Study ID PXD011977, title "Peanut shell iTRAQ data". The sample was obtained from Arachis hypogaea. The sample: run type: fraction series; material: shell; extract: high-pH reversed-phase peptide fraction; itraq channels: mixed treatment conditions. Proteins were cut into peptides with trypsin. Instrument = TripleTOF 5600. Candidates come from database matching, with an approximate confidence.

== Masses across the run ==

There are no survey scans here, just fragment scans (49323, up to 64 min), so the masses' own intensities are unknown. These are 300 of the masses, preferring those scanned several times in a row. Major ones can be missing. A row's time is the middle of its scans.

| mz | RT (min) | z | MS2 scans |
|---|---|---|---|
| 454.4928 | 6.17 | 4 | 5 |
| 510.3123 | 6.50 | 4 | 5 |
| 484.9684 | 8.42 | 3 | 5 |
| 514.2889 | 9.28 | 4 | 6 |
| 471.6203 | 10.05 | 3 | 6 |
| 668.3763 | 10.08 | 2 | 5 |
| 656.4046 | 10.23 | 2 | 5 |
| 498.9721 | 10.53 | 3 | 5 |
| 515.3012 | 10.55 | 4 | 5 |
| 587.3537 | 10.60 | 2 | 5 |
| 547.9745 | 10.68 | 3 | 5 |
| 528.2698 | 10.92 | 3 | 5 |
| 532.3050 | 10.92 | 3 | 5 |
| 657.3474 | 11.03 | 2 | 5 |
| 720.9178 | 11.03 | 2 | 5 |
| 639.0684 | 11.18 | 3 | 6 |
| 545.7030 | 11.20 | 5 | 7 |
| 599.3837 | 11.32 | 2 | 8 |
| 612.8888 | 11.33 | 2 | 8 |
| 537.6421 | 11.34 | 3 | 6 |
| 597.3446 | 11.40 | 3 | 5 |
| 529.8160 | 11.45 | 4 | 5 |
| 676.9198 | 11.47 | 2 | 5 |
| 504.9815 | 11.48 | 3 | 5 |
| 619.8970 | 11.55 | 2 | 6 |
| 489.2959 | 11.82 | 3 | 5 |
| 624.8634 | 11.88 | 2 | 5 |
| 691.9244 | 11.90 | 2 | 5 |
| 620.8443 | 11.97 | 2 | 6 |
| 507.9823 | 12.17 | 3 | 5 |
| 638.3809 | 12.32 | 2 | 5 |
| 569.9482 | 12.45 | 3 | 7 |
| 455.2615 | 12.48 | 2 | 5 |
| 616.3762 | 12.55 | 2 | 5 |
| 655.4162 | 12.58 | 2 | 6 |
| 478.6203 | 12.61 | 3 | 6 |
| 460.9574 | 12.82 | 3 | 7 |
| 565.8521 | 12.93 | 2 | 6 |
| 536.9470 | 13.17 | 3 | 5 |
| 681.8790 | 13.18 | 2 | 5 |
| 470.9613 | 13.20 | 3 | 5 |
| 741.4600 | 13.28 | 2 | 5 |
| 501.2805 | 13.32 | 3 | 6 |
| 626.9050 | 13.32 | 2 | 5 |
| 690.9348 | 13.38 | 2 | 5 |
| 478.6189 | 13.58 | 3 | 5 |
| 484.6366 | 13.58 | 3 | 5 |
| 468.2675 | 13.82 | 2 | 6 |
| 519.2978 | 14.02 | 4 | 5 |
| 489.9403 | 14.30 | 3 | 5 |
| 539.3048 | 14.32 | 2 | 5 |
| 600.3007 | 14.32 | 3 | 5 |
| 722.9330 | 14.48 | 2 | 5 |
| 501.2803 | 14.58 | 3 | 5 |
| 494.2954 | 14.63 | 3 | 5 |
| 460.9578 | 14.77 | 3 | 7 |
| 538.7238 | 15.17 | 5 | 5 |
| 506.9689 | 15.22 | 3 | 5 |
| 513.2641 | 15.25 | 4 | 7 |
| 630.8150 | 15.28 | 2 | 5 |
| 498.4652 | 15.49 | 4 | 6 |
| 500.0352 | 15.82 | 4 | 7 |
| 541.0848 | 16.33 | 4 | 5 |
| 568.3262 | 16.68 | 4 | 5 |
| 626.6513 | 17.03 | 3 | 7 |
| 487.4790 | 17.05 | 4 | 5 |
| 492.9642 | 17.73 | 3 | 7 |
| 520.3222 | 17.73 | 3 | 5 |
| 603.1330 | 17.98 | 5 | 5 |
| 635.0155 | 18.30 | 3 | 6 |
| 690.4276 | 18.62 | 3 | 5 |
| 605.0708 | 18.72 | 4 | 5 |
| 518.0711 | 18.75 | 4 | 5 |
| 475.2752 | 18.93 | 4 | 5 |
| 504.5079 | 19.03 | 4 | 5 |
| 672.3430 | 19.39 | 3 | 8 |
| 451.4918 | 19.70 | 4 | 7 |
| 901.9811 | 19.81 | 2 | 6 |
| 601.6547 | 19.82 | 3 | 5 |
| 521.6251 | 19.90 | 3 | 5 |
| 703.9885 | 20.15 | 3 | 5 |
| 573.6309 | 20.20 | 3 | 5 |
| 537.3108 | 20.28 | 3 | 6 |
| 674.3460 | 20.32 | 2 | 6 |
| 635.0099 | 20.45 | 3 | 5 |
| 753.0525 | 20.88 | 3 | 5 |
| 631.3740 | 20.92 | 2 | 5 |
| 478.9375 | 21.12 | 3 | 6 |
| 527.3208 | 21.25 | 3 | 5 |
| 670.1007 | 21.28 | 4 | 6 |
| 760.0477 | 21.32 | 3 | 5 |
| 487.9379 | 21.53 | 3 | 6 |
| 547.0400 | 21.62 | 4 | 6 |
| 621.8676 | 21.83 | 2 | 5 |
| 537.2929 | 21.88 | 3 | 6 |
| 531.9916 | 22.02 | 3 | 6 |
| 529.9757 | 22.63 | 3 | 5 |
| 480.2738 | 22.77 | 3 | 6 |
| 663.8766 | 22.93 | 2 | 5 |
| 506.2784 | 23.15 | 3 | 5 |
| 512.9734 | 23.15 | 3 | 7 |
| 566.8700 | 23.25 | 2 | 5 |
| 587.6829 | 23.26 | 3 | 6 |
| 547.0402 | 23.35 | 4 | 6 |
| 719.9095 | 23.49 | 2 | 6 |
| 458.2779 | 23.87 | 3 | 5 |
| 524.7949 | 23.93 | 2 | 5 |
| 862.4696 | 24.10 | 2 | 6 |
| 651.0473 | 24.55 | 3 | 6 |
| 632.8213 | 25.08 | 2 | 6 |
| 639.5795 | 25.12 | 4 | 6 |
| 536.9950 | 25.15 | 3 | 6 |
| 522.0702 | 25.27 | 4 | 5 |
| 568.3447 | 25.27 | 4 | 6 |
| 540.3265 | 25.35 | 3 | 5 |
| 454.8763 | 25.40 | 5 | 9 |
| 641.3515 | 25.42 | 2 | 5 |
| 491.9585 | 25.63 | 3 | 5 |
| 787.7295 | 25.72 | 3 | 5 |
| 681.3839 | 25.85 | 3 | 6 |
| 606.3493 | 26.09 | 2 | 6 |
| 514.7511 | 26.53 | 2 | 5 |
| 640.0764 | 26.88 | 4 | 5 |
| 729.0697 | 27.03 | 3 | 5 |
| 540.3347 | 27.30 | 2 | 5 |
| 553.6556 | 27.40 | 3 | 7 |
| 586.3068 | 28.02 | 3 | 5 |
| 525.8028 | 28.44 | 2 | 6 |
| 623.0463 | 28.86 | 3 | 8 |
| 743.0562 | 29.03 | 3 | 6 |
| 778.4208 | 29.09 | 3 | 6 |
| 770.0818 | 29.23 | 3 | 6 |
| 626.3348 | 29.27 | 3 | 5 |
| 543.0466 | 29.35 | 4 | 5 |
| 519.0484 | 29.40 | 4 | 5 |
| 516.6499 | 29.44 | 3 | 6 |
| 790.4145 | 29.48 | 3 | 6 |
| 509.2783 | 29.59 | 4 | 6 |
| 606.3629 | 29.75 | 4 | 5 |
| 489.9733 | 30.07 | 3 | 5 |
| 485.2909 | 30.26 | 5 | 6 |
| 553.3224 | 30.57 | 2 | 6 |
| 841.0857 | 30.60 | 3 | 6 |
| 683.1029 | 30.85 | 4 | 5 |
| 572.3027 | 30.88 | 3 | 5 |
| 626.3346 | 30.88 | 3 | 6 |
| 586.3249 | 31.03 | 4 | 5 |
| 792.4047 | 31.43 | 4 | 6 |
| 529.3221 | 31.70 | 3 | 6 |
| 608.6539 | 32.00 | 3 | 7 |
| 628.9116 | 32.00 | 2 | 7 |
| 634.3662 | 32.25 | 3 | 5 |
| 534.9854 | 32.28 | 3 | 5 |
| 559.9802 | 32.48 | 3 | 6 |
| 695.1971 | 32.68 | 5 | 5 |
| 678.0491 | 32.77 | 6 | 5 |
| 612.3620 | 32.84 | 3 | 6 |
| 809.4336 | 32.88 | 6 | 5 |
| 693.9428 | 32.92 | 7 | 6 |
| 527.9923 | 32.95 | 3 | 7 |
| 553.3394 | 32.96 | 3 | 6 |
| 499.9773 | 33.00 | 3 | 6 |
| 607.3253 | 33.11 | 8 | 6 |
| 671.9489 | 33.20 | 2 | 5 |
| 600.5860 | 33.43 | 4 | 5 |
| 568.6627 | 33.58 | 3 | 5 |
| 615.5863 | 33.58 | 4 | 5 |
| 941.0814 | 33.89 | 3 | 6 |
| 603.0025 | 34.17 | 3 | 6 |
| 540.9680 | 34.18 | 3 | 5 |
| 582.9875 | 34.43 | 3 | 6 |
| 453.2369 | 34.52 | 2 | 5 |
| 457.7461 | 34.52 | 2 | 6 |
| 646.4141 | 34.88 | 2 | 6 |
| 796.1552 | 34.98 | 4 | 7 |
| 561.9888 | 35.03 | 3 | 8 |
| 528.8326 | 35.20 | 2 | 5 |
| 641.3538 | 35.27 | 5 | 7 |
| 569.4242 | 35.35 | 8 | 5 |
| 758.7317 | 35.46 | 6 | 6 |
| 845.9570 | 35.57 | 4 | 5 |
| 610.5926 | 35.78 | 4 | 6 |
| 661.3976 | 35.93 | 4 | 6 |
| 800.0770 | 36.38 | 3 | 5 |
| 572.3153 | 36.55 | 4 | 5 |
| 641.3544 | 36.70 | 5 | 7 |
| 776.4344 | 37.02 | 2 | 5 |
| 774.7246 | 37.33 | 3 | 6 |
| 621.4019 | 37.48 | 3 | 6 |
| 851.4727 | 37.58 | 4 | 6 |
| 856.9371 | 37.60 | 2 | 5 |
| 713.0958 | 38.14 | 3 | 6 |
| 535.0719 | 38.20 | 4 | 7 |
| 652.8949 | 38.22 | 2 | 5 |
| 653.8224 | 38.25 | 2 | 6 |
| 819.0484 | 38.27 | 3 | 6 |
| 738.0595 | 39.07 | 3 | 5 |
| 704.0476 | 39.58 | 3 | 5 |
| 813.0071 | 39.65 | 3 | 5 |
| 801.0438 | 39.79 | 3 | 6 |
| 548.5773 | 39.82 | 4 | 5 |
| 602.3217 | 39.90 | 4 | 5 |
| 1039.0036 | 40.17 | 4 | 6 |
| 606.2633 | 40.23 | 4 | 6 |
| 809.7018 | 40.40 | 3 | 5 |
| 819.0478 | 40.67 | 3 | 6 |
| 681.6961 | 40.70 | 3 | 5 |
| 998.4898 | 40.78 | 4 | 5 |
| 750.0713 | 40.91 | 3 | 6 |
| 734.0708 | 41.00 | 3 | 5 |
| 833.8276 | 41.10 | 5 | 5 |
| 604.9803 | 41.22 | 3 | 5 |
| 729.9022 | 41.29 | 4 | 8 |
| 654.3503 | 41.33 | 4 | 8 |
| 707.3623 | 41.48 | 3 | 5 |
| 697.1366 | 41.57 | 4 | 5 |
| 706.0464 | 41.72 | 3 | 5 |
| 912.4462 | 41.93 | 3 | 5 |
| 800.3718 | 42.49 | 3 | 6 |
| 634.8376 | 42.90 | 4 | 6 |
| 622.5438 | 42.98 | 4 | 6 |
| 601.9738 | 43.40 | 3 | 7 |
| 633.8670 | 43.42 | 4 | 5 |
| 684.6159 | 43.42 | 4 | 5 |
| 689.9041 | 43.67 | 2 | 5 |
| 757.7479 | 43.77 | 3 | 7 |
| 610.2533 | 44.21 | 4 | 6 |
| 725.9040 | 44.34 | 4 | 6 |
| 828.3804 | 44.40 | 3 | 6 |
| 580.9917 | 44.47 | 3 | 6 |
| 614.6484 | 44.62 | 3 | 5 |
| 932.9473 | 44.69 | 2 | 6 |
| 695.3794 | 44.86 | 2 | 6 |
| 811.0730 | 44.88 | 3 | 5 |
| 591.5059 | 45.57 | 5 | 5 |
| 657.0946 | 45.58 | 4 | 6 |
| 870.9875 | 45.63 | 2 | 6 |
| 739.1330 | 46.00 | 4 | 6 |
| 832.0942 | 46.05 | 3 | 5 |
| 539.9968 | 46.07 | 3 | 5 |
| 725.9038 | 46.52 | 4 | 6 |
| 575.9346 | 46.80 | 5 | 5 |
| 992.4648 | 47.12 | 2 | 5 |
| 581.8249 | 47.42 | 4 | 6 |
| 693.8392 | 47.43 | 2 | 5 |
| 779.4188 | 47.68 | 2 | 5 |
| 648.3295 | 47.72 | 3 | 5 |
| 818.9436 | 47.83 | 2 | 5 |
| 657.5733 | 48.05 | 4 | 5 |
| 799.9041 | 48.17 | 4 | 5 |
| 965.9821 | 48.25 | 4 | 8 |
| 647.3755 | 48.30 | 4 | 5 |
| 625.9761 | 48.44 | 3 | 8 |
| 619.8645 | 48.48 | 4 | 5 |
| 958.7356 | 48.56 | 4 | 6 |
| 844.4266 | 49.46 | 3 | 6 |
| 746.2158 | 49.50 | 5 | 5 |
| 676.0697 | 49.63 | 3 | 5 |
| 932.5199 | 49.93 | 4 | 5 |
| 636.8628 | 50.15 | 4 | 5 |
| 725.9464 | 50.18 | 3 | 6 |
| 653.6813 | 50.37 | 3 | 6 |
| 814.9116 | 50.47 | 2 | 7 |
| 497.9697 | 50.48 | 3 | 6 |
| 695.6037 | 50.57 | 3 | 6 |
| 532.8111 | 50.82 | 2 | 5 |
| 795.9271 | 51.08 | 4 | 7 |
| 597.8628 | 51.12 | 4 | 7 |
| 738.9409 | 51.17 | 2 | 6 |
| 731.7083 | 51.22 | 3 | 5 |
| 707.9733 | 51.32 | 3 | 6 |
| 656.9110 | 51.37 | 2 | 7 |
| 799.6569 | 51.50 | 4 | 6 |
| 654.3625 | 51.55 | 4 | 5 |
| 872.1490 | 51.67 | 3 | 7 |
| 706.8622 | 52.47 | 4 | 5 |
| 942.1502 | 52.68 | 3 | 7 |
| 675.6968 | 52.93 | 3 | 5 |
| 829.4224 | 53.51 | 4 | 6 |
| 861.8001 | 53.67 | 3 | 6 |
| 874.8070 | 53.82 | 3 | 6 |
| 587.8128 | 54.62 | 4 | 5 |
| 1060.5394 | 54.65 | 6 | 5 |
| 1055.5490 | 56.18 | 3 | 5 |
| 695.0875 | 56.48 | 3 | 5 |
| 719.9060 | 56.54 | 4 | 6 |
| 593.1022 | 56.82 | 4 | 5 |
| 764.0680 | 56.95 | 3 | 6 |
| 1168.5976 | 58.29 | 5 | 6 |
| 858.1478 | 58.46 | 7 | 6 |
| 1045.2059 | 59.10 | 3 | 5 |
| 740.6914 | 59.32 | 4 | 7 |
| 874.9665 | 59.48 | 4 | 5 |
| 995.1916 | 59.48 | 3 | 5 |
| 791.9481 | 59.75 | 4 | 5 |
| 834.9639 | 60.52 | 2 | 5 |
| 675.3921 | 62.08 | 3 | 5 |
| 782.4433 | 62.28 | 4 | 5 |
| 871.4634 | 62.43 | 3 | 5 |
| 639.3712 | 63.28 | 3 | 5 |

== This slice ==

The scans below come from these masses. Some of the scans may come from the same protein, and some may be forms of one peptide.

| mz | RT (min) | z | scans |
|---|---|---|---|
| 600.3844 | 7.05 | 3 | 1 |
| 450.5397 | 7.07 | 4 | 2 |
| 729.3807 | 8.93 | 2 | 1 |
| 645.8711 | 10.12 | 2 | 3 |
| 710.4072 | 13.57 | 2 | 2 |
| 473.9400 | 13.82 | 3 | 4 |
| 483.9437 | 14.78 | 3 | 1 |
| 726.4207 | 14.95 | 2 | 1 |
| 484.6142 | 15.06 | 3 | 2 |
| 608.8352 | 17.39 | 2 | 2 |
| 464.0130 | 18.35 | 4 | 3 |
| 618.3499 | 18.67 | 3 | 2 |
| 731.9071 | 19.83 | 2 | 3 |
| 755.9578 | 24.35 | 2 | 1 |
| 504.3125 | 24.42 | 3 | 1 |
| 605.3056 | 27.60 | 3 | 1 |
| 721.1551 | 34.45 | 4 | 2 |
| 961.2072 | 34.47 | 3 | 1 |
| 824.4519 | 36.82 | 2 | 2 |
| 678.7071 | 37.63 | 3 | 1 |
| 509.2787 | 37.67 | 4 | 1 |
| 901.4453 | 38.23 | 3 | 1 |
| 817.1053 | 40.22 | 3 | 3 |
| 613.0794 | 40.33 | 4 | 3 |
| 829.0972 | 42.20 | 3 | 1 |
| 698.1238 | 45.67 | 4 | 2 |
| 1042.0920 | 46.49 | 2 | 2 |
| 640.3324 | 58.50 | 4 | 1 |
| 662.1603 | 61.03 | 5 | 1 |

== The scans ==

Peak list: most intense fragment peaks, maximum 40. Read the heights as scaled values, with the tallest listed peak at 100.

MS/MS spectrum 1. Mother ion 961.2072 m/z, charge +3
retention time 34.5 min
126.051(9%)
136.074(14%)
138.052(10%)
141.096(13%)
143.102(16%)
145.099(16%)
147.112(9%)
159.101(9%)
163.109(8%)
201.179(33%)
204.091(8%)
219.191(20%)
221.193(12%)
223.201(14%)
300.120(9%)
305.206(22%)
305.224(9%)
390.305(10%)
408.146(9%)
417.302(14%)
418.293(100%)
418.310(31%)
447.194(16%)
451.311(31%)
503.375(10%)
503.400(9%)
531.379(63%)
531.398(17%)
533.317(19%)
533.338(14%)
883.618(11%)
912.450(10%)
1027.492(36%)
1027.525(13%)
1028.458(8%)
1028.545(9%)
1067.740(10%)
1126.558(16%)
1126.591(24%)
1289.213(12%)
What it could be:
1) [iTRAQ8plex]-IDSYEDVPAYDELALK[iTRAQ8plex]K[iTRAQ8plex] 0.99
Protein: Cysteine proteinase (Ahy_B06g085984, A0A444YW80)
Peak labels: 418.293 [b1], 1027.492 [b6], 451.311 [y1], 533.317 [b2], 1126.558 [b7], 136.074 [imm. Y], 883.618 [y2], 390.305 [a1], 912.450 [b5], 1067.740 [y4]

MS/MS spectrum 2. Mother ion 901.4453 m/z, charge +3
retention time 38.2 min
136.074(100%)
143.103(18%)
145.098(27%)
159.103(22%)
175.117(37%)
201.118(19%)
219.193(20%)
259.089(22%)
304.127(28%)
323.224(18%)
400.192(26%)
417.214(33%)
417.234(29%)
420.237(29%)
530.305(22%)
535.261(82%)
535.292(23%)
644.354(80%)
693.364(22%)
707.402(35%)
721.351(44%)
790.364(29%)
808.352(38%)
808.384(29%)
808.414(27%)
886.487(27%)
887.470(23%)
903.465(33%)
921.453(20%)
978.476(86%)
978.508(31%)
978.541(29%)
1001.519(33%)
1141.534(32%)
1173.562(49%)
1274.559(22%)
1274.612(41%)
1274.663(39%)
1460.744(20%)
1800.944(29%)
What it could be:
1) [iTRAQ8plex]-DDWSLGYTSVTGDDEINIGGQR 0.90
Protein: Metallo-beta-lactamase domain-containing protein (Ahy_A09g042070, A0A445BER0)
Peak labels: 136.074 [imm. Y], 978.476 [b6], 535.261 [b2], 644.354 [y6], 1173.562 [y11], 721.351 [b3], 1274.612 [y12], 175.117 [y1], 417.214 [y4], 1001.519 [y9], 903.465 [b5-H2O], 1141.534 [b7], 808.384 [b4], 790.364 [b4-H2O], 420.237 [b1], 886.487 [y8], 400.192 [y4-NH3], 693.364 [a3], 530.305 [y5], 921.453 [b5]

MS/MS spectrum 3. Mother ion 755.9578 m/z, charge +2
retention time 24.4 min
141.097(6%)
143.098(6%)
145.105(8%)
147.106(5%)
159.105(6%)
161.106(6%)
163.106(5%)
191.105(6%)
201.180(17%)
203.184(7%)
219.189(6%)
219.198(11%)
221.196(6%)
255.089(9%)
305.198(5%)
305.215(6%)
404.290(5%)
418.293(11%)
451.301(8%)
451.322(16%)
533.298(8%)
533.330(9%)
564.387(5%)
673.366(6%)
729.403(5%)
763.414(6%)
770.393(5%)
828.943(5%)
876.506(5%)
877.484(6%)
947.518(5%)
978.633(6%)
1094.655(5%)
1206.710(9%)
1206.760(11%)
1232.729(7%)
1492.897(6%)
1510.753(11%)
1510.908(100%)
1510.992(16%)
What it could be:
1) [iTRAQ8plex]-VETQNAIK[iTRAQ8plex] 0.30
2) [iTRAQ8plex]-IDTELALK[iTRAQ8plex] 0.25
The fragments do not clearly separate these candidates.
Peak labels for the leading candidate: 1510.908 [precursor], 451.322 [y1], 533.330 [b2], 305.215 [cleaved tag], 947.518 [b6]

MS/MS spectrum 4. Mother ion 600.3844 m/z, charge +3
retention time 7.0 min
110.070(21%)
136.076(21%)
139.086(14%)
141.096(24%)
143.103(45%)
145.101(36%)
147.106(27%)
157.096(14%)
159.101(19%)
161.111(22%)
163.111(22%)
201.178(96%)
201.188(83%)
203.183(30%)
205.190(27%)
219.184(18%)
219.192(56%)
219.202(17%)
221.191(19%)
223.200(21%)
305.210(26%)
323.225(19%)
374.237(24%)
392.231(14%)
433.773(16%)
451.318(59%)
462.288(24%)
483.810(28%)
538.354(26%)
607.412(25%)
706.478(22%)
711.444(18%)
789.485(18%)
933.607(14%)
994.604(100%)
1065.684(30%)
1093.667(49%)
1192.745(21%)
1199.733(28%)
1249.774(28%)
What it could be:
1) [iTRAQ8plex]-K[iTRAQ8plex]EGAVVGVK[iTRAQ8plex] 0.99
Protein: Cysteine proteinase (Ahy_B06g085984, A0A444YW80)
Peak labels: 994.604 [b4], 451.318 [y1], 1093.667 [b5], 1065.684 [a5], 1249.774 [b7], 305.210 [cleaved tag], 607.412 [y3], 462.288 [b3++], 706.478 [y4], 1192.745 [b6], 433.773 [b2++], 933.607 [y7]

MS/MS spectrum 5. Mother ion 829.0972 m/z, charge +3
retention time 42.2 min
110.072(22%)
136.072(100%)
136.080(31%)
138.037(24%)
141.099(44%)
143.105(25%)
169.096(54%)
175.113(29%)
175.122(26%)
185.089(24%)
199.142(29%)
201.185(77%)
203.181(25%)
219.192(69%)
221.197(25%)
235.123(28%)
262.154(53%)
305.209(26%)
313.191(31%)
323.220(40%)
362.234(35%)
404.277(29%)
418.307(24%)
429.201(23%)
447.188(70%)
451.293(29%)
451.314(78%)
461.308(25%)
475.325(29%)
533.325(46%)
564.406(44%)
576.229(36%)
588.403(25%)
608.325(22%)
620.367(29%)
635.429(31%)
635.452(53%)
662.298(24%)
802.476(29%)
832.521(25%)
What it could be:
1) VVNIDDYEDVPAYDELALK[iTRAQ8plex] 0.60
Protein: a variant or close relative of Cysteine proteinase (Ahy_B06g085984, A0A444YW80), if the peptide is right
Peak labels: 136.072 [imm. Y], 451.314 [y1], 564.406 [y2], 313.191 [b3], 635.429 [y3], 199.142 [b2], 305.209 [cleaved tag]

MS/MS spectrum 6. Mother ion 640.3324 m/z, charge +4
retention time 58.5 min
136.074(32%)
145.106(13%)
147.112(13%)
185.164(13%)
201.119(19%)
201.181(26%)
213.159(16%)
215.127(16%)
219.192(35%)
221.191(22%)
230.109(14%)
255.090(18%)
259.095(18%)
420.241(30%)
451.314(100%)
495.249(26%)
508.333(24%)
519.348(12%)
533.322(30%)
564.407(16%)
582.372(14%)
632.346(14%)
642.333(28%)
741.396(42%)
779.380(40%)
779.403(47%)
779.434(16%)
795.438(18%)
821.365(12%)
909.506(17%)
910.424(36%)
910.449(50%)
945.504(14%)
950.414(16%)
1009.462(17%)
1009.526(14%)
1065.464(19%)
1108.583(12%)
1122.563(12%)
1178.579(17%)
What it could be:
1) [iTRAQ8plex]-DIMDMVLVTQYFDTMK[iTRAQ8plex] 0.99
Protein: a variant or close relative of Band 7 domain-containing protein (Ahy_B10g105435, A0A444X7Z1)
Peak labels: 451.314 [y1], 779.380 [b4], 910.424 [b5], 136.074 [imm. Y], 420.241 [b1], 533.322 [b2], 945.504 [y5], 1122.563 [b7], 1108.583 [y6]

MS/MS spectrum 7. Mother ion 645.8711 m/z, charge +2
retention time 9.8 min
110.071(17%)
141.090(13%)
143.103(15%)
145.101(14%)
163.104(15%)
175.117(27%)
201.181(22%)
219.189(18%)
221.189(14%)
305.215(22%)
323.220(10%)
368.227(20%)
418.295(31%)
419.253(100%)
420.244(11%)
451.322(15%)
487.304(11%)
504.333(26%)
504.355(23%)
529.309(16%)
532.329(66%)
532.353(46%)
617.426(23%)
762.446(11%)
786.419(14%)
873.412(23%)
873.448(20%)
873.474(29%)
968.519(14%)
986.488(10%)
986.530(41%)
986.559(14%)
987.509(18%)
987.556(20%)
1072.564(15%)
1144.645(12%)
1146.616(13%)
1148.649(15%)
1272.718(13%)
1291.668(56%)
What it could be:
1) [iTRAQ8plex]-LSGAEGSPIR 0.90
Protein: Kynurenine formamidase (DS421_19g672790, A0A6B9VGW6)
Peak labels: 418.295 [b1], 175.117 [y1], 305.215 [cleaved tag], 873.448 [y9], 368.227 [y3-NH3], 529.309 [y5], 786.419 [y8]

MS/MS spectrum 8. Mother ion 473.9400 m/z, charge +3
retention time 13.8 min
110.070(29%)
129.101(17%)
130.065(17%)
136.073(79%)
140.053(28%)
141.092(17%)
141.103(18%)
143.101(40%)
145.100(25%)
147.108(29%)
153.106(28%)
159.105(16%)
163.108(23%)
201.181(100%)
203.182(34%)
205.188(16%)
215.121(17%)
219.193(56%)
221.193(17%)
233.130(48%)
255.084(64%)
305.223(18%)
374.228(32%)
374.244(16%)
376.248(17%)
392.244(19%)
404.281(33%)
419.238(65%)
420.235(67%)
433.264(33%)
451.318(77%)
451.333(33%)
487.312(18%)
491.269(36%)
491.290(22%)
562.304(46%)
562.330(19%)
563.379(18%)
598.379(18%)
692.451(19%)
What it could be:
1) [iTRAQ8plex]-DAAPYFK[iTRAQ8plex] 0.95
Protein: Protein transport protein SEC23 (Ahy_B03g061792, A0A444ZRY2)
Peak labels: 136.073 [imm. Y], 451.318 [y1], 420.235 [b1], 562.304 [b3], 491.269 [b2], 392.244 [a1], 598.379 [y2]

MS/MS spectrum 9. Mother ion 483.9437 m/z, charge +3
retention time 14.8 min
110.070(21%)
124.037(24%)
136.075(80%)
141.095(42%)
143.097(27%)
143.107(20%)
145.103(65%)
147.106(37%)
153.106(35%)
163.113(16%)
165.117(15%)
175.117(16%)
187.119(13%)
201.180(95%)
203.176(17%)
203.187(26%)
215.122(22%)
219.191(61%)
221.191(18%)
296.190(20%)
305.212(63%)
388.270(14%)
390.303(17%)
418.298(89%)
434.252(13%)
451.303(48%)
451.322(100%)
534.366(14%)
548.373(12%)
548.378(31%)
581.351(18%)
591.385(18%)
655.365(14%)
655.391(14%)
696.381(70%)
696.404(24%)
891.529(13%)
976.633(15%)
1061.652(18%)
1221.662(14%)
What it could be:
1) [iTRAQ8plex]-IYDVGM[Oxidation]K[iTRAQ8plex] 0.95
Protein: Uncharacterized protein (Ahy_B01g051574, A0A445AMG7)
Peak labels: 451.322 [y1], 418.298 [b1], 136.075 [imm. Y], 696.381 [b3], 305.212 [cleaved tag], 581.351 [b2], 390.303 [a1], 655.365 [y3]

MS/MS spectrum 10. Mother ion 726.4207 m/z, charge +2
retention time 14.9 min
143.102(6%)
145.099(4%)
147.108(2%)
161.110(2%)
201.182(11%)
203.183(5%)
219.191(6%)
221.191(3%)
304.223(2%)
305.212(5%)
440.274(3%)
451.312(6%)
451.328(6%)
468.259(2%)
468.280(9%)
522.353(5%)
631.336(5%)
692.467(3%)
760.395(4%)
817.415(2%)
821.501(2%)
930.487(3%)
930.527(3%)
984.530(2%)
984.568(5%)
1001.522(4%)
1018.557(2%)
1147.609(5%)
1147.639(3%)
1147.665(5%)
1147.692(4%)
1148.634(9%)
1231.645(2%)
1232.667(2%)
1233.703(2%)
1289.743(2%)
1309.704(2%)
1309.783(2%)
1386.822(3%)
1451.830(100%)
What it could be:
1) [iTRAQ8plex]-YYEGLAK[iTRAQ8plex] 0.99
Protein: Protein transport protein SEC23 (Ahy_B03g061792, A0A444ZRY2)
Peak labels: 1451.830 [precursor], 468.280 [b1], 451.312 [y1], 984.568 [y6], 305.212 [cleaved tag], 631.336 [b2], 522.353 [y2], 760.395 [b3], 1001.522 [b6], 930.487 [b5], 440.274 [a1], 692.467 [y4], 817.415 [b4], 821.501 [y5]

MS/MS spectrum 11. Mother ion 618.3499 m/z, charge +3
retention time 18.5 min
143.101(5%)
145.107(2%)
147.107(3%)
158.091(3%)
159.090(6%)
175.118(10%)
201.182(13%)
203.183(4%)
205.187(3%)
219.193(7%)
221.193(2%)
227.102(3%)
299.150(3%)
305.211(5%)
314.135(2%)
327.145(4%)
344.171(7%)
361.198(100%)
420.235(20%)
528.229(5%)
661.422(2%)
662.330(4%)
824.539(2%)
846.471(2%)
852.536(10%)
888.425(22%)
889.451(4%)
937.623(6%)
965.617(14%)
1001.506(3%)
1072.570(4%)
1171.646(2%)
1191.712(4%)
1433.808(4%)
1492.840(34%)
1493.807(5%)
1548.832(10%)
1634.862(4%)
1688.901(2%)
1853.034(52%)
What it could be:
1) [iTRAQ8plex]-DK[iTRAQ8plex]LPESVDWR 0.99
Protein: Cysteine proteinase (Ahy_B06g085984, A0A444YW80)
Peak labels: 361.198 [y2], 1853.034 [precursor], 1492.840 [b8], 888.425 [y7], 420.235 [b1], 965.617 [b3], 852.536 [b2], 175.118 [y1], 344.171 [y2-NH3], 159.090 [imm. W], 937.623 [a3], 528.229 [int PESVD], 305.211 [cleaved tag], 1433.808 [y9], 1191.712 [b5], 662.330 [y5], 227.102 [int PE], 158.091 [y1-NH3], 1001.506 [y8], 824.539 [a2], 314.135 [int PES]

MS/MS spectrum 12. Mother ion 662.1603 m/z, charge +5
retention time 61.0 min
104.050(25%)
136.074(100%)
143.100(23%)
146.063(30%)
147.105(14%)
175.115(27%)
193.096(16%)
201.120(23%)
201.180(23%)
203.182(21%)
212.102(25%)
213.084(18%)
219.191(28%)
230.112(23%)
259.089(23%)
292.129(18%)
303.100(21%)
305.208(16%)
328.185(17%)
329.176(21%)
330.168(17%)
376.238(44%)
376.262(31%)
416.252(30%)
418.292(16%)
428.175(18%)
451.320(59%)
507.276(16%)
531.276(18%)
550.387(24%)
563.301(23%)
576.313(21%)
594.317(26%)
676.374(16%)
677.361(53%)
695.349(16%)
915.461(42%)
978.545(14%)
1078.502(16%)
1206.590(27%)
What it could be:
1) [iTRAQ8plex]-AMSTYGYQIVQTLIVDIEPDTNVK[iTRAQ8plex] 0.90
Protein: Band 7 domain-containing protein (Ahy_B10g105435, A0A444X7Z1)
Peak labels: 136.074 [imm. Y], 451.320 [y1], 677.361 [b4-H2O], 915.461 [b6], 1206.590 [b8], 594.317 [b3], 104.050 [imm. M], 550.387 [y2], 576.313 [b3-H2O], 328.185 [int IVD], 1078.502 [b7]

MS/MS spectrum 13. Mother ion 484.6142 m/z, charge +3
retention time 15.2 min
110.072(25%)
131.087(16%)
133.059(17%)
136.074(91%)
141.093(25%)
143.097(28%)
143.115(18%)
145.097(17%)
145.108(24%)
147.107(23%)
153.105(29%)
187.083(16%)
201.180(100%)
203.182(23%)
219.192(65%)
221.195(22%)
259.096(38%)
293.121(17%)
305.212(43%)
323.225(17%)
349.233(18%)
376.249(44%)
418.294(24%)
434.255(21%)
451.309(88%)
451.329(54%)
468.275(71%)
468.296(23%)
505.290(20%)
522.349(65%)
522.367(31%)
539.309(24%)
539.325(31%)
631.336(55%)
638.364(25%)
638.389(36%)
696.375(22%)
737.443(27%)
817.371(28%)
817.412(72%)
The same neutral mass as scan 10, at another charge and at about the same time. Shared peaks include that scan's b1, b2, b4 and y2.
What it could be:
1) [iTRAQ8plex]-YYEGLAK[iTRAQ8plex] 0.95
Protein: Protein transport protein SEC23 (Ahy_B03g061792, A0A444ZRY2)
Peak labels: 136.074 [imm. Y], 817.412 [b4], 468.275 [b1], 522.349 [y2], 631.336 [b2], 305.212 [cleaved tag]

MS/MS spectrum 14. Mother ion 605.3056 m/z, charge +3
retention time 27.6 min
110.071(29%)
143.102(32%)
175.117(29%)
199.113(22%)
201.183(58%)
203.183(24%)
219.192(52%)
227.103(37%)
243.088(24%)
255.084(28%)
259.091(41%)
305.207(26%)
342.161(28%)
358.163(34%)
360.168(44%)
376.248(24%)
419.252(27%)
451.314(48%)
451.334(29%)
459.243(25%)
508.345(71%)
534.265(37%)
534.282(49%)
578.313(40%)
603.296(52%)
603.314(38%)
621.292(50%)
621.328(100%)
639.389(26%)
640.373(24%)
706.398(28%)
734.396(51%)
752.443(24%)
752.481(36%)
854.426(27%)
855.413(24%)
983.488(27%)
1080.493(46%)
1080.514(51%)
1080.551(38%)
What it could be:
1) [iTRAQ8plex]-NDSIPEFEQFQR 0.99
Protein: Uncharacterized protein (Ahy_A01g004463, A0A445EW65)
Peak labels: 603.296 [b3-H2O], 734.396 [b4], 1080.514 [y8], 534.282 [b2], 578.313 [y4], 175.117 [y1], 854.426 [y6], 419.252 [b1]

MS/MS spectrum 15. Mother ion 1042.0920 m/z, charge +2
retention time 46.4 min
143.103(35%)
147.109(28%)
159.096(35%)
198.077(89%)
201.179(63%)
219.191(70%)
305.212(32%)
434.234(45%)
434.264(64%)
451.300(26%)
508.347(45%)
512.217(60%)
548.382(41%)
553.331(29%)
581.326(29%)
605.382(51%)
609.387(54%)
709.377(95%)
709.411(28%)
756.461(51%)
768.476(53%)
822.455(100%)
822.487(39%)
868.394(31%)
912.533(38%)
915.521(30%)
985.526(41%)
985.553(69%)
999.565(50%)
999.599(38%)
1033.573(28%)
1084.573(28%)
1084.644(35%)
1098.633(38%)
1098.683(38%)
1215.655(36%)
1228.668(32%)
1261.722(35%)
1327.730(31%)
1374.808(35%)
What it could be:
1) [iTRAQ8plex]-EFQLYVSGVFTGK[iTRAQ8plex] 0.99
Protein: Cysteine proteinase (Ahy_B06g085984, A0A444YW80)
Peak labels: 822.455 [b4], 709.377 [b3], 434.264 [b1], 609.387 [y3], 756.461 [y4], 999.565 [y7], 508.347 [y2], 985.526 [b5], 1098.633 [y8], 912.533 [y6], 1374.808 [y10], 1261.722 [y9], 305.212 [cleaved tag], 1228.668 [b8], 1327.730 [b9], 553.331 [a2], 581.326 [b2], 1033.573 [precursor-NH3++]

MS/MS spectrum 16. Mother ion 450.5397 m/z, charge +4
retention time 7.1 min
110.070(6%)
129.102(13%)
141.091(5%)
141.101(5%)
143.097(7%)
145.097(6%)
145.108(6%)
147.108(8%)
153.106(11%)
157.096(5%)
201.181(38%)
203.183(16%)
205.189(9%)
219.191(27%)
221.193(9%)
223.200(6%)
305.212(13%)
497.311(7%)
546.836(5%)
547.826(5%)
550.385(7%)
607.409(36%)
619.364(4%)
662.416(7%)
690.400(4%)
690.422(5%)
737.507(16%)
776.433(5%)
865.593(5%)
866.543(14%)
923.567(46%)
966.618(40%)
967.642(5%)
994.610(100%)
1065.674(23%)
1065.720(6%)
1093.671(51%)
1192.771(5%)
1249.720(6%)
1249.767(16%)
Same neutral mass as scan 4, at another charge and at about the same time. Recurring here: scan 4's b4, b5, b6, b7 and y3.
What it could be:
1) [iTRAQ8plex]-K[iTRAQ8plex]EGAVVGVK[iTRAQ8plex] 0.98
Protein: Cysteine proteinase (Ahy_B06g085984, A0A444YW80)
Peak labels: 994.610 [b4], 1093.671 [b5], 923.567 [b3], 966.618 [a4], 607.409 [y3], 1249.767 [b7], 737.507 [b1], 866.543 [b2], 129.102 [int VG-CO], 305.212 [cleaved tag], 550.385 [y2], 1192.771 [b6], 157.096 [int VG]

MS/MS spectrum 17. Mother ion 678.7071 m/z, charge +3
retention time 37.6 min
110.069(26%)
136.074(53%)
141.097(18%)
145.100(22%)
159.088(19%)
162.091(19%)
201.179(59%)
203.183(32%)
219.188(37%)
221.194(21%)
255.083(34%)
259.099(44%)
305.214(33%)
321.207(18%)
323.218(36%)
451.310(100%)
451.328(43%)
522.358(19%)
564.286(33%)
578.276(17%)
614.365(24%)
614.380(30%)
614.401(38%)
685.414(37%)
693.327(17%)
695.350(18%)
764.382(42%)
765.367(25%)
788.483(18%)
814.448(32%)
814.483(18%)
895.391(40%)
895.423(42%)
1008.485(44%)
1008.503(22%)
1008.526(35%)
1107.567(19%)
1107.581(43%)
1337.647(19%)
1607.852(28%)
What it could be:
1) [iTRAQ8plex]-GSN[Deamidated]EAMLVIEAYK[iTRAQ8plex] 0.95
Protein: DUF3700 domain-containing protein (Ahy_A08g040233, A0A445BYK5)
Peak labels: 451.310 [y1], 136.074 [imm. Y], 764.382 [b5], 895.423 [b6], 685.414 [y3], 564.286 [b3], 814.448 [y4], 614.380 [y2], 1008.503 [b7], 1107.567 [b8], 693.327 [b4]

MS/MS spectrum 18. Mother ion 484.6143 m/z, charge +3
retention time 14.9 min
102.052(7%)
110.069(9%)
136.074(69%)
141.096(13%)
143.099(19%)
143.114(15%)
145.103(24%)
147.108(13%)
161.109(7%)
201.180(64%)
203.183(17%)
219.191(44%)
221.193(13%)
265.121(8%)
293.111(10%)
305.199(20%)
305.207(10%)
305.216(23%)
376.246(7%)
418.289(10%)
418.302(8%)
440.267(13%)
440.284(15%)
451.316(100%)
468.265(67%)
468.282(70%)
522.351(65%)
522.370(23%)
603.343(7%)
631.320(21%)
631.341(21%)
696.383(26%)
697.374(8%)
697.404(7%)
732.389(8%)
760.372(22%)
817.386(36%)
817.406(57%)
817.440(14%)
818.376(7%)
The same precursor as scan 13 and at about the same time. The peaks in common include scan 13's b1, b2, b4 and y2.
What it could be:
1) [iTRAQ8plex]-YYEGLAK[iTRAQ8plex] 0.99
Protein: Protein transport protein SEC23 (Ahy_B03g061792, A0A444ZRY2)
Peak labels: 451.316 [y1], 468.282 [b1], 136.074 [imm. Y], 522.351 [y2], 817.406 [b4], 760.372 [b3], 631.341 [b2], 440.284 [a1], 293.111 [int YE], 732.389 [a3], 603.343 [a2]

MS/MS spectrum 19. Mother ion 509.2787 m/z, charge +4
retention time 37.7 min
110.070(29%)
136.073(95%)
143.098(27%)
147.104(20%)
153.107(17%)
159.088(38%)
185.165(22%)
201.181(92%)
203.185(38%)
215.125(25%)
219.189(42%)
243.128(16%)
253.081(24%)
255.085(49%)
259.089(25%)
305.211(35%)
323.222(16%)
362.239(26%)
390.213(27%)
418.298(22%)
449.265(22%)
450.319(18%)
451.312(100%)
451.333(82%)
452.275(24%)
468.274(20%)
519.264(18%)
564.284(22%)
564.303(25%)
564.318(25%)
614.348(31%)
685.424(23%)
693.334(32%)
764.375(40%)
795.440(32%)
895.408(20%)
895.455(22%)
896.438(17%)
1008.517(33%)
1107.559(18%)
Same neutral mass as scan 17, in a different charge state and at about the same time. The peaks in common include scan 17's b3, b4, b5, b6, b7, b8, y1 and y3.
What it could be:
1) [iTRAQ8plex]-GSN[Deamidated]EAMLVIEAYK[iTRAQ8plex] 0.98
Protein: DUF3700 domain-containing protein (Ahy_A08g040233, A0A445BYK5)
Peak labels: 451.312 [y1], 136.073 [imm. Y], 764.375 [b5], 305.211 [cleaved tag], 1008.517 [b7], 693.334 [b4], 362.239 [b1], 685.424 [y3], 564.284 [b3], 449.265 [b2], 895.408 [b6], 1107.559 [b8]

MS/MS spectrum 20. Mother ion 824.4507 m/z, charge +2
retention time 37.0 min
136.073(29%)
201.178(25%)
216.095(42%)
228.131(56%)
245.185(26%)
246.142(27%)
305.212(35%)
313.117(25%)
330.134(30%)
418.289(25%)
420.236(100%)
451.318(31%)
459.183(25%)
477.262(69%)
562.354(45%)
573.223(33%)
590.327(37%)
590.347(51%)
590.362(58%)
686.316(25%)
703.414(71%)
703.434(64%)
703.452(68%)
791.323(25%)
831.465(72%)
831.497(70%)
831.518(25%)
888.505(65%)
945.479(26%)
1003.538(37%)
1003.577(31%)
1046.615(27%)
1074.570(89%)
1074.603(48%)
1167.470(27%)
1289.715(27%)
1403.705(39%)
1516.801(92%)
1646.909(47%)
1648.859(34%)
What it could be:
1) [iTRAQ8plex]-DGLLQGN[Deamidated]ASQNLI 0.99
Protein: Band 7 domain-containing protein (Ahy_B10g105435, A0A444X7Z1)
Peak labels: 420.236 [b1], 1516.801 [b12], 1074.570 [b8], 831.497 [b5], 477.262 [b2], 888.505 [b6], 703.434 [b4], 590.347 [b3], 562.354 [a3], 1403.705 [b11], 1003.538 [b7], 305.212 [cleaved tag], 245.185 [y2], 945.479 [y9]

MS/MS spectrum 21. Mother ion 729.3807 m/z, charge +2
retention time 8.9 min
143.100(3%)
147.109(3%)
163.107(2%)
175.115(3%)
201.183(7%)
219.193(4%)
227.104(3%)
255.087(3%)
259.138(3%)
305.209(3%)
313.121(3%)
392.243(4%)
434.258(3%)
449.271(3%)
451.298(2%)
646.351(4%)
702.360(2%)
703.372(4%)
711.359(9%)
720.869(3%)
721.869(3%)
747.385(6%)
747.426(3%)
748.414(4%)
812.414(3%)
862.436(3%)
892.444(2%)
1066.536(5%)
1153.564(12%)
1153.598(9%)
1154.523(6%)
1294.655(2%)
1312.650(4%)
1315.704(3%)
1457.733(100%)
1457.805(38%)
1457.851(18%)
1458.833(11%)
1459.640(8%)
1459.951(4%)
What it could be:
1) [iTRAQ8plex]-SGFDTPVSSTR 0.90
Protein: Alkaline/neutral invertase (Ahy_A09g041521, A0A445BCZ3)
Peak labels: 711.359 [b4], 747.385 [y7], 1066.536 [y10], 646.351 [y6], 392.243 [b1], 259.138 [y2-NH3], 175.115 [y1], 812.414 [b5], 720.869 [precursor-NH3++], 449.271 [b2], 862.436 [y8]

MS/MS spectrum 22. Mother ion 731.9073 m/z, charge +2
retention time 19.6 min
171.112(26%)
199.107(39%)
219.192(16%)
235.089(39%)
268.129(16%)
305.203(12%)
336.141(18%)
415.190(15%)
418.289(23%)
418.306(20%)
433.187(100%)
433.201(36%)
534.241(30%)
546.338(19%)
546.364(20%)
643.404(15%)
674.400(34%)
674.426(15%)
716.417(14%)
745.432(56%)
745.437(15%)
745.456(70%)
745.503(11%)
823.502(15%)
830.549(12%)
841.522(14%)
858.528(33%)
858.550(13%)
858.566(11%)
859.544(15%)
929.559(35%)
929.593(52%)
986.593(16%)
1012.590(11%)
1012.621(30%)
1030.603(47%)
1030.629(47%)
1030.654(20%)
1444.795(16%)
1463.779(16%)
What it could be:
1) [iTRAQ8plex]-IQQAIATPTSE 0.99
Protein: Prefoldin subunit 3 (Ahy_B01g055507, A0A445AWC4)
Peak labels: 433.187 [y4], 745.456 [b4], 1030.629 [b7], 199.107 [int TP], 235.089 [y2], 929.559 [b6], 858.528 [b5], 534.241 [y5], 1012.621 [b7-H2O], 171.112 [int TP-CO], 418.289 [b1], 546.364 [b2], 336.141 [y3], 674.426 [b3], 415.190 [y4-H2O], 841.522 [b5-NH3]

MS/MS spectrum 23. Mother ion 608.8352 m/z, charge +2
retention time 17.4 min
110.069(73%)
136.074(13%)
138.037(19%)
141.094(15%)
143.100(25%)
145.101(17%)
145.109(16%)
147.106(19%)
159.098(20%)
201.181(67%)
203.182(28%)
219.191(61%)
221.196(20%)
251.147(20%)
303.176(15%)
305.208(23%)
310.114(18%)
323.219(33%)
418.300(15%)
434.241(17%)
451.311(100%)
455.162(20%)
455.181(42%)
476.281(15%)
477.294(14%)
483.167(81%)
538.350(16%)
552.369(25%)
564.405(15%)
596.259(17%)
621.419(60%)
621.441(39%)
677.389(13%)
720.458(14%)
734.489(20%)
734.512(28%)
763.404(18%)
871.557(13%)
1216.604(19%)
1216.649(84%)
What it could be:
1) [Acetyl]-MDGHIGLK[iTRAQ8plex] 0.99
Protein: Alkaline/neutral invertase (Ahy_A09g041521, A0A445BCZ3)
Peak labels: 451.311 [y1], 483.167 [b4], 110.069 [imm. H], 621.419 [y3], 734.512 [y4], 310.114 [int DGH], 596.259 [b5], 564.405 [y2], 871.557 [y5]

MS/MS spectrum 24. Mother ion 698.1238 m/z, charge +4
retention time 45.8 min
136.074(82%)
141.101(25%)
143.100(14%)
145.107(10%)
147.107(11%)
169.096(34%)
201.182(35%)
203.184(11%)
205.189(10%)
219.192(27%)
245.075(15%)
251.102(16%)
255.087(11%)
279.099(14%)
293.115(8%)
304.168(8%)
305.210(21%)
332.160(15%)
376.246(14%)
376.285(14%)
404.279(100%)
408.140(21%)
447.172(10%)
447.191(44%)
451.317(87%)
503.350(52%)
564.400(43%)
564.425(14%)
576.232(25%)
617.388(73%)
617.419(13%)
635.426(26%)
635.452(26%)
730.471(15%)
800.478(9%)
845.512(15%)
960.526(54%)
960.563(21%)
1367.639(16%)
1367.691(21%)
What it could be:
1) [iTRAQ8plex]-VVNIDDYEDVPAYDELALK[iTRAQ8plex] 0.99
Protein: a variant or close relative of Cysteine proteinase (Ahy_B06g085984, A0A444YW80)
Peak labels: 404.279 [b1], 451.317 [y1], 136.074 [imm. Y], 617.388 [b3], 960.526 [b6], 503.350 [b2], 564.400 [y2], 169.096 [int PA], 141.101 [int PA-CO], 576.232 [int PAYDE], 408.140 [int DYE], 305.210 [cleaved tag], 1367.639 [b9], 251.102 [int DY-CO], 332.160 [int PAY], 245.075 [int ED], 730.471 [b4], 845.512 [b5], 279.099 [int DY], 376.285 [a1]

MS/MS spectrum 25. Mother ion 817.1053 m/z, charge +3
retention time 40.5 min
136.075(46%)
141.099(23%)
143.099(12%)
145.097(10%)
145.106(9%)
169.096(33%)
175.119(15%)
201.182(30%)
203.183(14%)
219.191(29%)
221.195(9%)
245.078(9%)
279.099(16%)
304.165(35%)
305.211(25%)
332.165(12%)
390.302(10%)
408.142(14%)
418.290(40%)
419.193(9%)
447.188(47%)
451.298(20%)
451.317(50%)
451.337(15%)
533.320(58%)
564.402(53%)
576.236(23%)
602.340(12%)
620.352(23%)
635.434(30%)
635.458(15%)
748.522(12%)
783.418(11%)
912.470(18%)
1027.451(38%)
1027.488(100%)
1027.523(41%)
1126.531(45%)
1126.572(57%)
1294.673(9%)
Compared with scan 1, the neutral mass is about 432.31 Da lighter. Shared peaks include that scan's b1, b2, b5, b6, b7 and y1. Shifted by that mass: that scan's y4 to 635.434 (y3 here).
What it could be:
1) [iTRAQ8plex]-IDSYEDVPAYDELALK[iTRAQ8plex] 0.99
Protein: Cysteine proteinase (Ahy_B06g085984, A0A444YW80)
Peak labels: 1027.488 [b6], 533.320 [b2], 1126.572 [b7], 564.402 [y2], 451.317 [y1], 447.188 [int PAYD], 136.075 [imm. Y], 418.290 [b1], 169.096 [int PA], 635.434 [y3], 305.211 [cleaved tag], 620.352 [b3], 912.470 [b5], 279.099 [int YD], 408.142 [int YED], 602.340 [b3-H2O], 748.522 [y4], 783.418 [b4], 390.302 [a1], 245.078 [int ED]

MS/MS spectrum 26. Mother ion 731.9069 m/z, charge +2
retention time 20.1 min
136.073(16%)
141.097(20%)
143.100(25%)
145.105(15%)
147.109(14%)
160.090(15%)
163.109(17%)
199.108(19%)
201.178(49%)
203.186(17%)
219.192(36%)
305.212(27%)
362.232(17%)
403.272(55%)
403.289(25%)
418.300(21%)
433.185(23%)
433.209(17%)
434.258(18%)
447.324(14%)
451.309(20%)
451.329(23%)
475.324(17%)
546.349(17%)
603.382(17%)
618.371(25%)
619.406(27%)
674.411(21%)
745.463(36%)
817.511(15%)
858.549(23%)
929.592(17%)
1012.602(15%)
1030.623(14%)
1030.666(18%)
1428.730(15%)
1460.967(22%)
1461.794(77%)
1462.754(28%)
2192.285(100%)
The same precursor as scan 22. The peaks in common include that scan's b1, b3, b4, b7 and y4.
What it could be:
1) [iTRAQ8plex]-IQQAIATPTSE 0.99
Protein: Prefoldin subunit 3 (Ahy_B01g055507, A0A445AWC4)
Peak labels: 745.463 [b4], 305.212 [cleaved tag], 433.185 [y4], 858.549 [b5], 674.411 [b3], 418.300 [b1], 546.349 [b2], 1012.602 [b7-H2O], 1030.623 [b7]

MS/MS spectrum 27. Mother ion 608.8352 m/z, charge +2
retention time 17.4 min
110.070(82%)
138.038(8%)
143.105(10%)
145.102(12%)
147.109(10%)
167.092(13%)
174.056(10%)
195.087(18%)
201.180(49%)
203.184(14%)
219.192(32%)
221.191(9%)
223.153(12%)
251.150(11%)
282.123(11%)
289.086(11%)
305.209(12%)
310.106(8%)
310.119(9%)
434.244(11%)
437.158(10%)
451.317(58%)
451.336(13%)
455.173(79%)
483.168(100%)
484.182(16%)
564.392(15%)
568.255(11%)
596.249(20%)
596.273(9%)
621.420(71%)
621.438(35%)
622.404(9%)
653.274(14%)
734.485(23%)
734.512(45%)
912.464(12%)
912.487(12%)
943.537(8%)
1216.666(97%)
Same precursor as scan 23 and at about the same time. Recurring here: that scan's b4, b5, y1, y2, y3 and y4.
What it could be:
1) [Acetyl]-MDGHIGLK[iTRAQ8plex] 0.99
Protein: Alkaline/neutral invertase (Ahy_A09g041521, A0A445BCZ3)
Peak labels: 483.168 [b4], 1216.666 [precursor], 110.070 [imm. H], 455.173 [a4], 621.420 [y3], 451.317 [y1], 734.512 [y4], 596.249 [b5], 195.087 [int GH], 564.392 [y2], 653.274 [b6], 167.092 [int GH-CO], 223.153 [int HI-CO], 568.255 [a5], 251.150 [int HI], 289.086 [b2], 174.056 [b1]

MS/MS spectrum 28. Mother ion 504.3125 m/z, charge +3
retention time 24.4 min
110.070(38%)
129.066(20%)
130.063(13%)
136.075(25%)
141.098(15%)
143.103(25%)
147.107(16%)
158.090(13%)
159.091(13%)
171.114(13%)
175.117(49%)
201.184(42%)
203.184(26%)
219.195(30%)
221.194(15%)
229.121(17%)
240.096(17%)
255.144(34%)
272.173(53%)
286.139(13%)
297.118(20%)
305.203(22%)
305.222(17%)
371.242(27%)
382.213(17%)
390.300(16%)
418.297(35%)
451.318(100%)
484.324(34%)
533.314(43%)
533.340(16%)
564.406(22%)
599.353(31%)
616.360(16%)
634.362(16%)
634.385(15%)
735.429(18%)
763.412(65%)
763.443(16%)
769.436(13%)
What it could be:
1) [iTRAQ8plex]-IDTELALK[iTRAQ8plex] 0.99
Protein: nicotinate-nucleotide diphosphorylase (carboxylating) (Ahy_A10g046960, A0A445B130)
Peak labels: 451.318 [y1], 763.412 [b4], 533.314 [b2], 418.297 [b1], 564.406 [y2], 390.300 [a1], 616.360 [b3-H2O], 634.362 [b3]

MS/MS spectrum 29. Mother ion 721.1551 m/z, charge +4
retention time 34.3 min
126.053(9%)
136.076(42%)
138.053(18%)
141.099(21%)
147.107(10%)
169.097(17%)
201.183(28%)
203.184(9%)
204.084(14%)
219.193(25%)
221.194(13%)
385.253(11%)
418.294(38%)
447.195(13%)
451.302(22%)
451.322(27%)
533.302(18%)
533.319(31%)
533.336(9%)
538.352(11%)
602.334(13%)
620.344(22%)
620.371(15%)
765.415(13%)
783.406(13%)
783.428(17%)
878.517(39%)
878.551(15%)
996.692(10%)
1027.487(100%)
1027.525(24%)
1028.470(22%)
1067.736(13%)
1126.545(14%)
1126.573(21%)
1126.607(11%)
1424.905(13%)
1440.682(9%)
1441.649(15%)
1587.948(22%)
Same neutral mass as scan 1, in a different charge state and at about the same time. Shared peaks include that scan's b1, b2, b6, b7, y1 and y4.
What it could be:
1) [iTRAQ8plex]-IDSYEDVPAYDELALK[iTRAQ8plex]K[iTRAQ8plex] 0.99
Protein: Cysteine proteinase (Ahy_B06g085984, A0A444YW80)
Peak labels: 1027.487 [b6], 136.076 [imm. Y], 878.517 [y10++], 418.294 [b1], 533.319 [b2], 451.322 [y1], 1587.948 [y8], 620.344 [b3], 169.097 [int PA], 783.428 [b4], 1126.545 [b7], 602.334 [b3-H2O], 1424.905 [y7], 765.415 [b4-H2O], 1067.736 [y4], 996.692 [y3]

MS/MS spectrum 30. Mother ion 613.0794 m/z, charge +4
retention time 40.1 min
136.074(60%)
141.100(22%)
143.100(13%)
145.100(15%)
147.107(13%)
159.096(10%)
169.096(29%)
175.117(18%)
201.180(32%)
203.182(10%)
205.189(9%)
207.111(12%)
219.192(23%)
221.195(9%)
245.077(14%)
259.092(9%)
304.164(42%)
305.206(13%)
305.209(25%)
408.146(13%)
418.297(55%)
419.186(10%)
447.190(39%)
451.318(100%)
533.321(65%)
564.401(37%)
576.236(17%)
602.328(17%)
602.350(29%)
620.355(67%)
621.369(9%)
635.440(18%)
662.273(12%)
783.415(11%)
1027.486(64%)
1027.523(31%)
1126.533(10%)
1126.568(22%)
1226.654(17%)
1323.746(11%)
The same neutral mass as scan 25, in a different charge state and at about the same time. Recurring here: scan 25's b1, b2, b3, b4, b6, y1, y2 and y3.
What it could be:
1) [iTRAQ8plex]-IDSYEDVPAYDELALK[iTRAQ8plex] 0.99
Protein: Cysteine proteinase (Ahy_B06g085984, A0A444YW80)
Peak labels: 451.318 [y1], 620.355 [b3], 533.321 [b2], 1027.486 [b6], 136.074 [imm. Y], 418.297 [b1], 447.190 [int PAYD], 564.401 [y2], 169.096 [int PA], 602.350 [b3-H2O], 635.440 [y3], 245.077 [int ED], 1323.746 [y9], 783.415 [b4]

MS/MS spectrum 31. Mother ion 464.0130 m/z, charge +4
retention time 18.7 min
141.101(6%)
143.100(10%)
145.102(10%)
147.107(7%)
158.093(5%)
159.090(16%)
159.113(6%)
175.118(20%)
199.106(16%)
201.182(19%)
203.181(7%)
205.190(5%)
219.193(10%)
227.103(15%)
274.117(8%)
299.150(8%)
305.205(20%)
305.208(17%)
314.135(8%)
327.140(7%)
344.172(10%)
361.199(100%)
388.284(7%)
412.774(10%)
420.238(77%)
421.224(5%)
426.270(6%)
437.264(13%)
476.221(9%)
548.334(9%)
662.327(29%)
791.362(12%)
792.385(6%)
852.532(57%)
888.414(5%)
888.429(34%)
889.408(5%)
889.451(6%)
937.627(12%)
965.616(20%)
Same neutral mass as scan 11, at another charge and at about the same time. Recurring here: scan 11's b1, b2, b3, y1, y2, y5 and y7.
What it could be:
1) [iTRAQ8plex]-DK[iTRAQ8plex]LPESVDWR 0.99
Protein: Cysteine proteinase (Ahy_B06g085984, A0A444YW80)
Peak labels: 361.199 [y2], 420.238 [b1], 852.532 [b2], 662.327 [y5], 175.118 [y1], 965.616 [b3], 305.208 [cleaved tag], 159.090 [imm. W], 199.106 [int PE-CO], 227.103 [int PE], 791.362 [y6], 937.627 [a3], 344.172 [y2-NH3], 476.221 [y3], 314.135 [int PES], 158.093 [y1-NH3], 888.414 [y7]

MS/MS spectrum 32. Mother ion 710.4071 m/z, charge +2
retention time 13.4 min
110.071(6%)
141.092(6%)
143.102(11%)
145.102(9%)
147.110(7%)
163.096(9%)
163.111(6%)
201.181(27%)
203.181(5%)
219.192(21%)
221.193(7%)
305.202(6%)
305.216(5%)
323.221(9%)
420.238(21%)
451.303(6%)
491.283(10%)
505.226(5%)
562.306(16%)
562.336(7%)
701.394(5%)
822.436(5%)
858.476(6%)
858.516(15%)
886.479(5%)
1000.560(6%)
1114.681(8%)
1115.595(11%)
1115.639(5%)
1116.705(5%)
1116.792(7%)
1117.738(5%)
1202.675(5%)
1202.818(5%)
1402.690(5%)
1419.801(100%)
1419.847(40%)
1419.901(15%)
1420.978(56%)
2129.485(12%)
What it could be:
1) [iTRAQ8plex]-DAAPYFK[iTRAQ8plex] 0.90
Protein: Protein transport protein SEC23 (Ahy_B03g061792, A0A444ZRY2)
Peak labels: 420.238 [b1], 562.306 [b3], 858.516 [y4], 491.283 [b2], 1000.560 [y6], 701.394 [precursor-H2O++], 822.436 [b5], 305.216 [cleaved tag]

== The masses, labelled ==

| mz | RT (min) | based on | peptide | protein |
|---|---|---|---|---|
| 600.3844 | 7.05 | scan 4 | [iTRAQ8plex]-K[iTRAQ8plex]EGAVVGVK[iTRAQ8plex] | Cysteine proteinase (A0A444YW80) |
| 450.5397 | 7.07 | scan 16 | [iTRAQ8plex]-K[iTRAQ8plex]EGAVVGVK[iTRAQ8plex] | Cysteine proteinase (A0A444YW80) |
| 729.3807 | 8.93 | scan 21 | [iTRAQ8plex]-SGFDTPVSSTR | Alkaline/neutral invertase (A0A445BCZ3) |
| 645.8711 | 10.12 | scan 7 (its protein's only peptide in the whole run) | [iTRAQ8plex]-LSGAEGSPIR | Kynurenine formamidase (A0A6B9VGW6) (rests on one peptide) |
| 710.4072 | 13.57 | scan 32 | [iTRAQ8plex]-DAAPYFK[iTRAQ8plex] | Protein transport protein SEC23 (A0A444ZRY2) |
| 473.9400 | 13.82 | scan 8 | [iTRAQ8plex]-DAAPYFK[iTRAQ8plex] | Protein transport protein SEC23 (A0A444ZRY2) |
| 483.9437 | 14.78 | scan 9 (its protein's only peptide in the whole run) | [iTRAQ8plex]-IYDVGM[Oxidation]K[iTRAQ8plex] | Uncharacterized protein (A0A445AMG7) (rests on one peptide) |
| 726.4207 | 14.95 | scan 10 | [iTRAQ8plex]-YYEGLAK[iTRAQ8plex] | Protein transport protein SEC23 (A0A444ZRY2) |
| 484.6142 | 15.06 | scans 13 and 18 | [iTRAQ8plex]-YYEGLAK[iTRAQ8plex] | Protein transport protein SEC23 (A0A444ZRY2) |
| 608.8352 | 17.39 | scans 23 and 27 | [Acetyl]-MDGHIGLK[iTRAQ8plex] | Alkaline/neutral invertase (A0A445BCZ3) |
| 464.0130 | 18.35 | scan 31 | [iTRAQ8plex]-DK[iTRAQ8plex]LPESVDWR | Cysteine proteinase (A0A444YW80) |
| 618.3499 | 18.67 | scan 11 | [iTRAQ8plex]-DK[iTRAQ8plex]LPESVDWR | Cysteine proteinase (A0A444YW80) |
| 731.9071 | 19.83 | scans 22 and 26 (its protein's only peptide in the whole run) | [iTRAQ8plex]-IQQAIATPTSE | Prefoldin subunit 3 (A0A445AWC4) (rests on one peptide) |
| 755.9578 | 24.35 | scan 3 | [iTRAQ8plex]-VETQNAIK[iTRAQ8plex] (only a guess) | - |
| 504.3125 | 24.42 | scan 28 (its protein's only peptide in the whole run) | [iTRAQ8plex]-IDTELALK[iTRAQ8plex] | nicotinate-nucleotide diphosphorylase (carboxylating) (A0A445B130) (rests on one peptide) |
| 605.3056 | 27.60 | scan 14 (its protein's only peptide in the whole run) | [iTRAQ8plex]-NDSIPEFEQFQR | Uncharacterized protein (A0A445EW65) (rests on one peptide) |
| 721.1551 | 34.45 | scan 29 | [iTRAQ8plex]-IDSYEDVPAYDELALK[iTRAQ8plex]K[iTRAQ8plex] | Cysteine proteinase (A0A444YW80) |
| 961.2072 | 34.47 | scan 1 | [iTRAQ8plex]-IDSYEDVPAYDELALK[iTRAQ8plex]K[iTRAQ8plex] | Cysteine proteinase (A0A444YW80) |
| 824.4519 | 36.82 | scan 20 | [iTRAQ8plex]-DGLLQGN[Deamidated]ASQNLI | Band 7 domain-containing protein (A0A444X7Z1) |
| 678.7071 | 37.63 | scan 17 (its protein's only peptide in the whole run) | [iTRAQ8plex]-GSN[Deamidated]EAMLVIEAYK[iTRAQ8plex] | DUF3700 domain-containing protein (A0A445BYK5) (rests on one peptide) |
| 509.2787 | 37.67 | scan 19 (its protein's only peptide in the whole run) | [iTRAQ8plex]-GSN[Deamidated]EAMLVIEAYK[iTRAQ8plex] | DUF3700 domain-containing protein (A0A445BYK5) (rests on one peptide) |
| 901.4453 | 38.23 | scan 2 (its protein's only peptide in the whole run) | [iTRAQ8plex]-DDWSLGYTSVTGDDEINIGGQR | Metallo-beta-lactamase domain-containing protein (A0A445BER0) (rests on one peptide) |
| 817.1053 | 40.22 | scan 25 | [iTRAQ8plex]-IDSYEDVPAYDELALK[iTRAQ8plex] | Cysteine proteinase (A0A444YW80) |
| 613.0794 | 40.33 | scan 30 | [iTRAQ8plex]-IDSYEDVPAYDELALK[iTRAQ8plex] | Cysteine proteinase (A0A444YW80) |
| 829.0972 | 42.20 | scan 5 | VVNIDDYEDVPAYDELALK[iTRAQ8plex] (uncertain) | a variant or close relative of Cysteine proteinase (A0A444YW80), if the peptide is right |
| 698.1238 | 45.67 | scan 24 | [iTRAQ8plex]-VVNIDDYEDVPAYDELALK[iTRAQ8plex] | a variant or close relative of Cysteine proteinase (A0A444YW80) |
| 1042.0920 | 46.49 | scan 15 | [iTRAQ8plex]-EFQLYVSGVFTGK[iTRAQ8plex] | Cysteine proteinase (A0A444YW80) |
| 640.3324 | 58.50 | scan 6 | [iTRAQ8plex]-DIMDMVLVTQYFDTMK[iTRAQ8plex] | a variant or close relative of Band 7 domain-containing protein (A0A444X7Z1) |
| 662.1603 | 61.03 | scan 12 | [iTRAQ8plex]-AMSTYGYQIVQTLIVDIEPDTNVK[iTRAQ8plex] | Band 7 domain-containing protein (A0A444X7Z1) |

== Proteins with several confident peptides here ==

- Scans 1, 4, 11, 15, 16, 24, 25, 29, 30 and 31: 6 peptides of Cysteine proteinase (Ahy_B06g085984, A0A444YW80) or of its close relatives. Scan 5 may belong here too.
- Scans 6, 12 and 20: 3 peptides of Band 7 domain-containing protein (Ahy_B10g105435, A0A444X7Z1) or of its close relatives.
- Scans 8, 10, 13, 18 and 32: 2 peptides of Protein transport protein SEC23 (Ahy_B03g061792, A0A444ZRY2). These scans cover residues 334-340 and 345-351 of its 779 residues.
- Scans 21, 23 and 27: 2 peptides of Alkaline/neutral invertase (Ahy_A09g041521, A0A445BCZ3). These scans cover residues 1-8 and 70-80 of its 555 residues.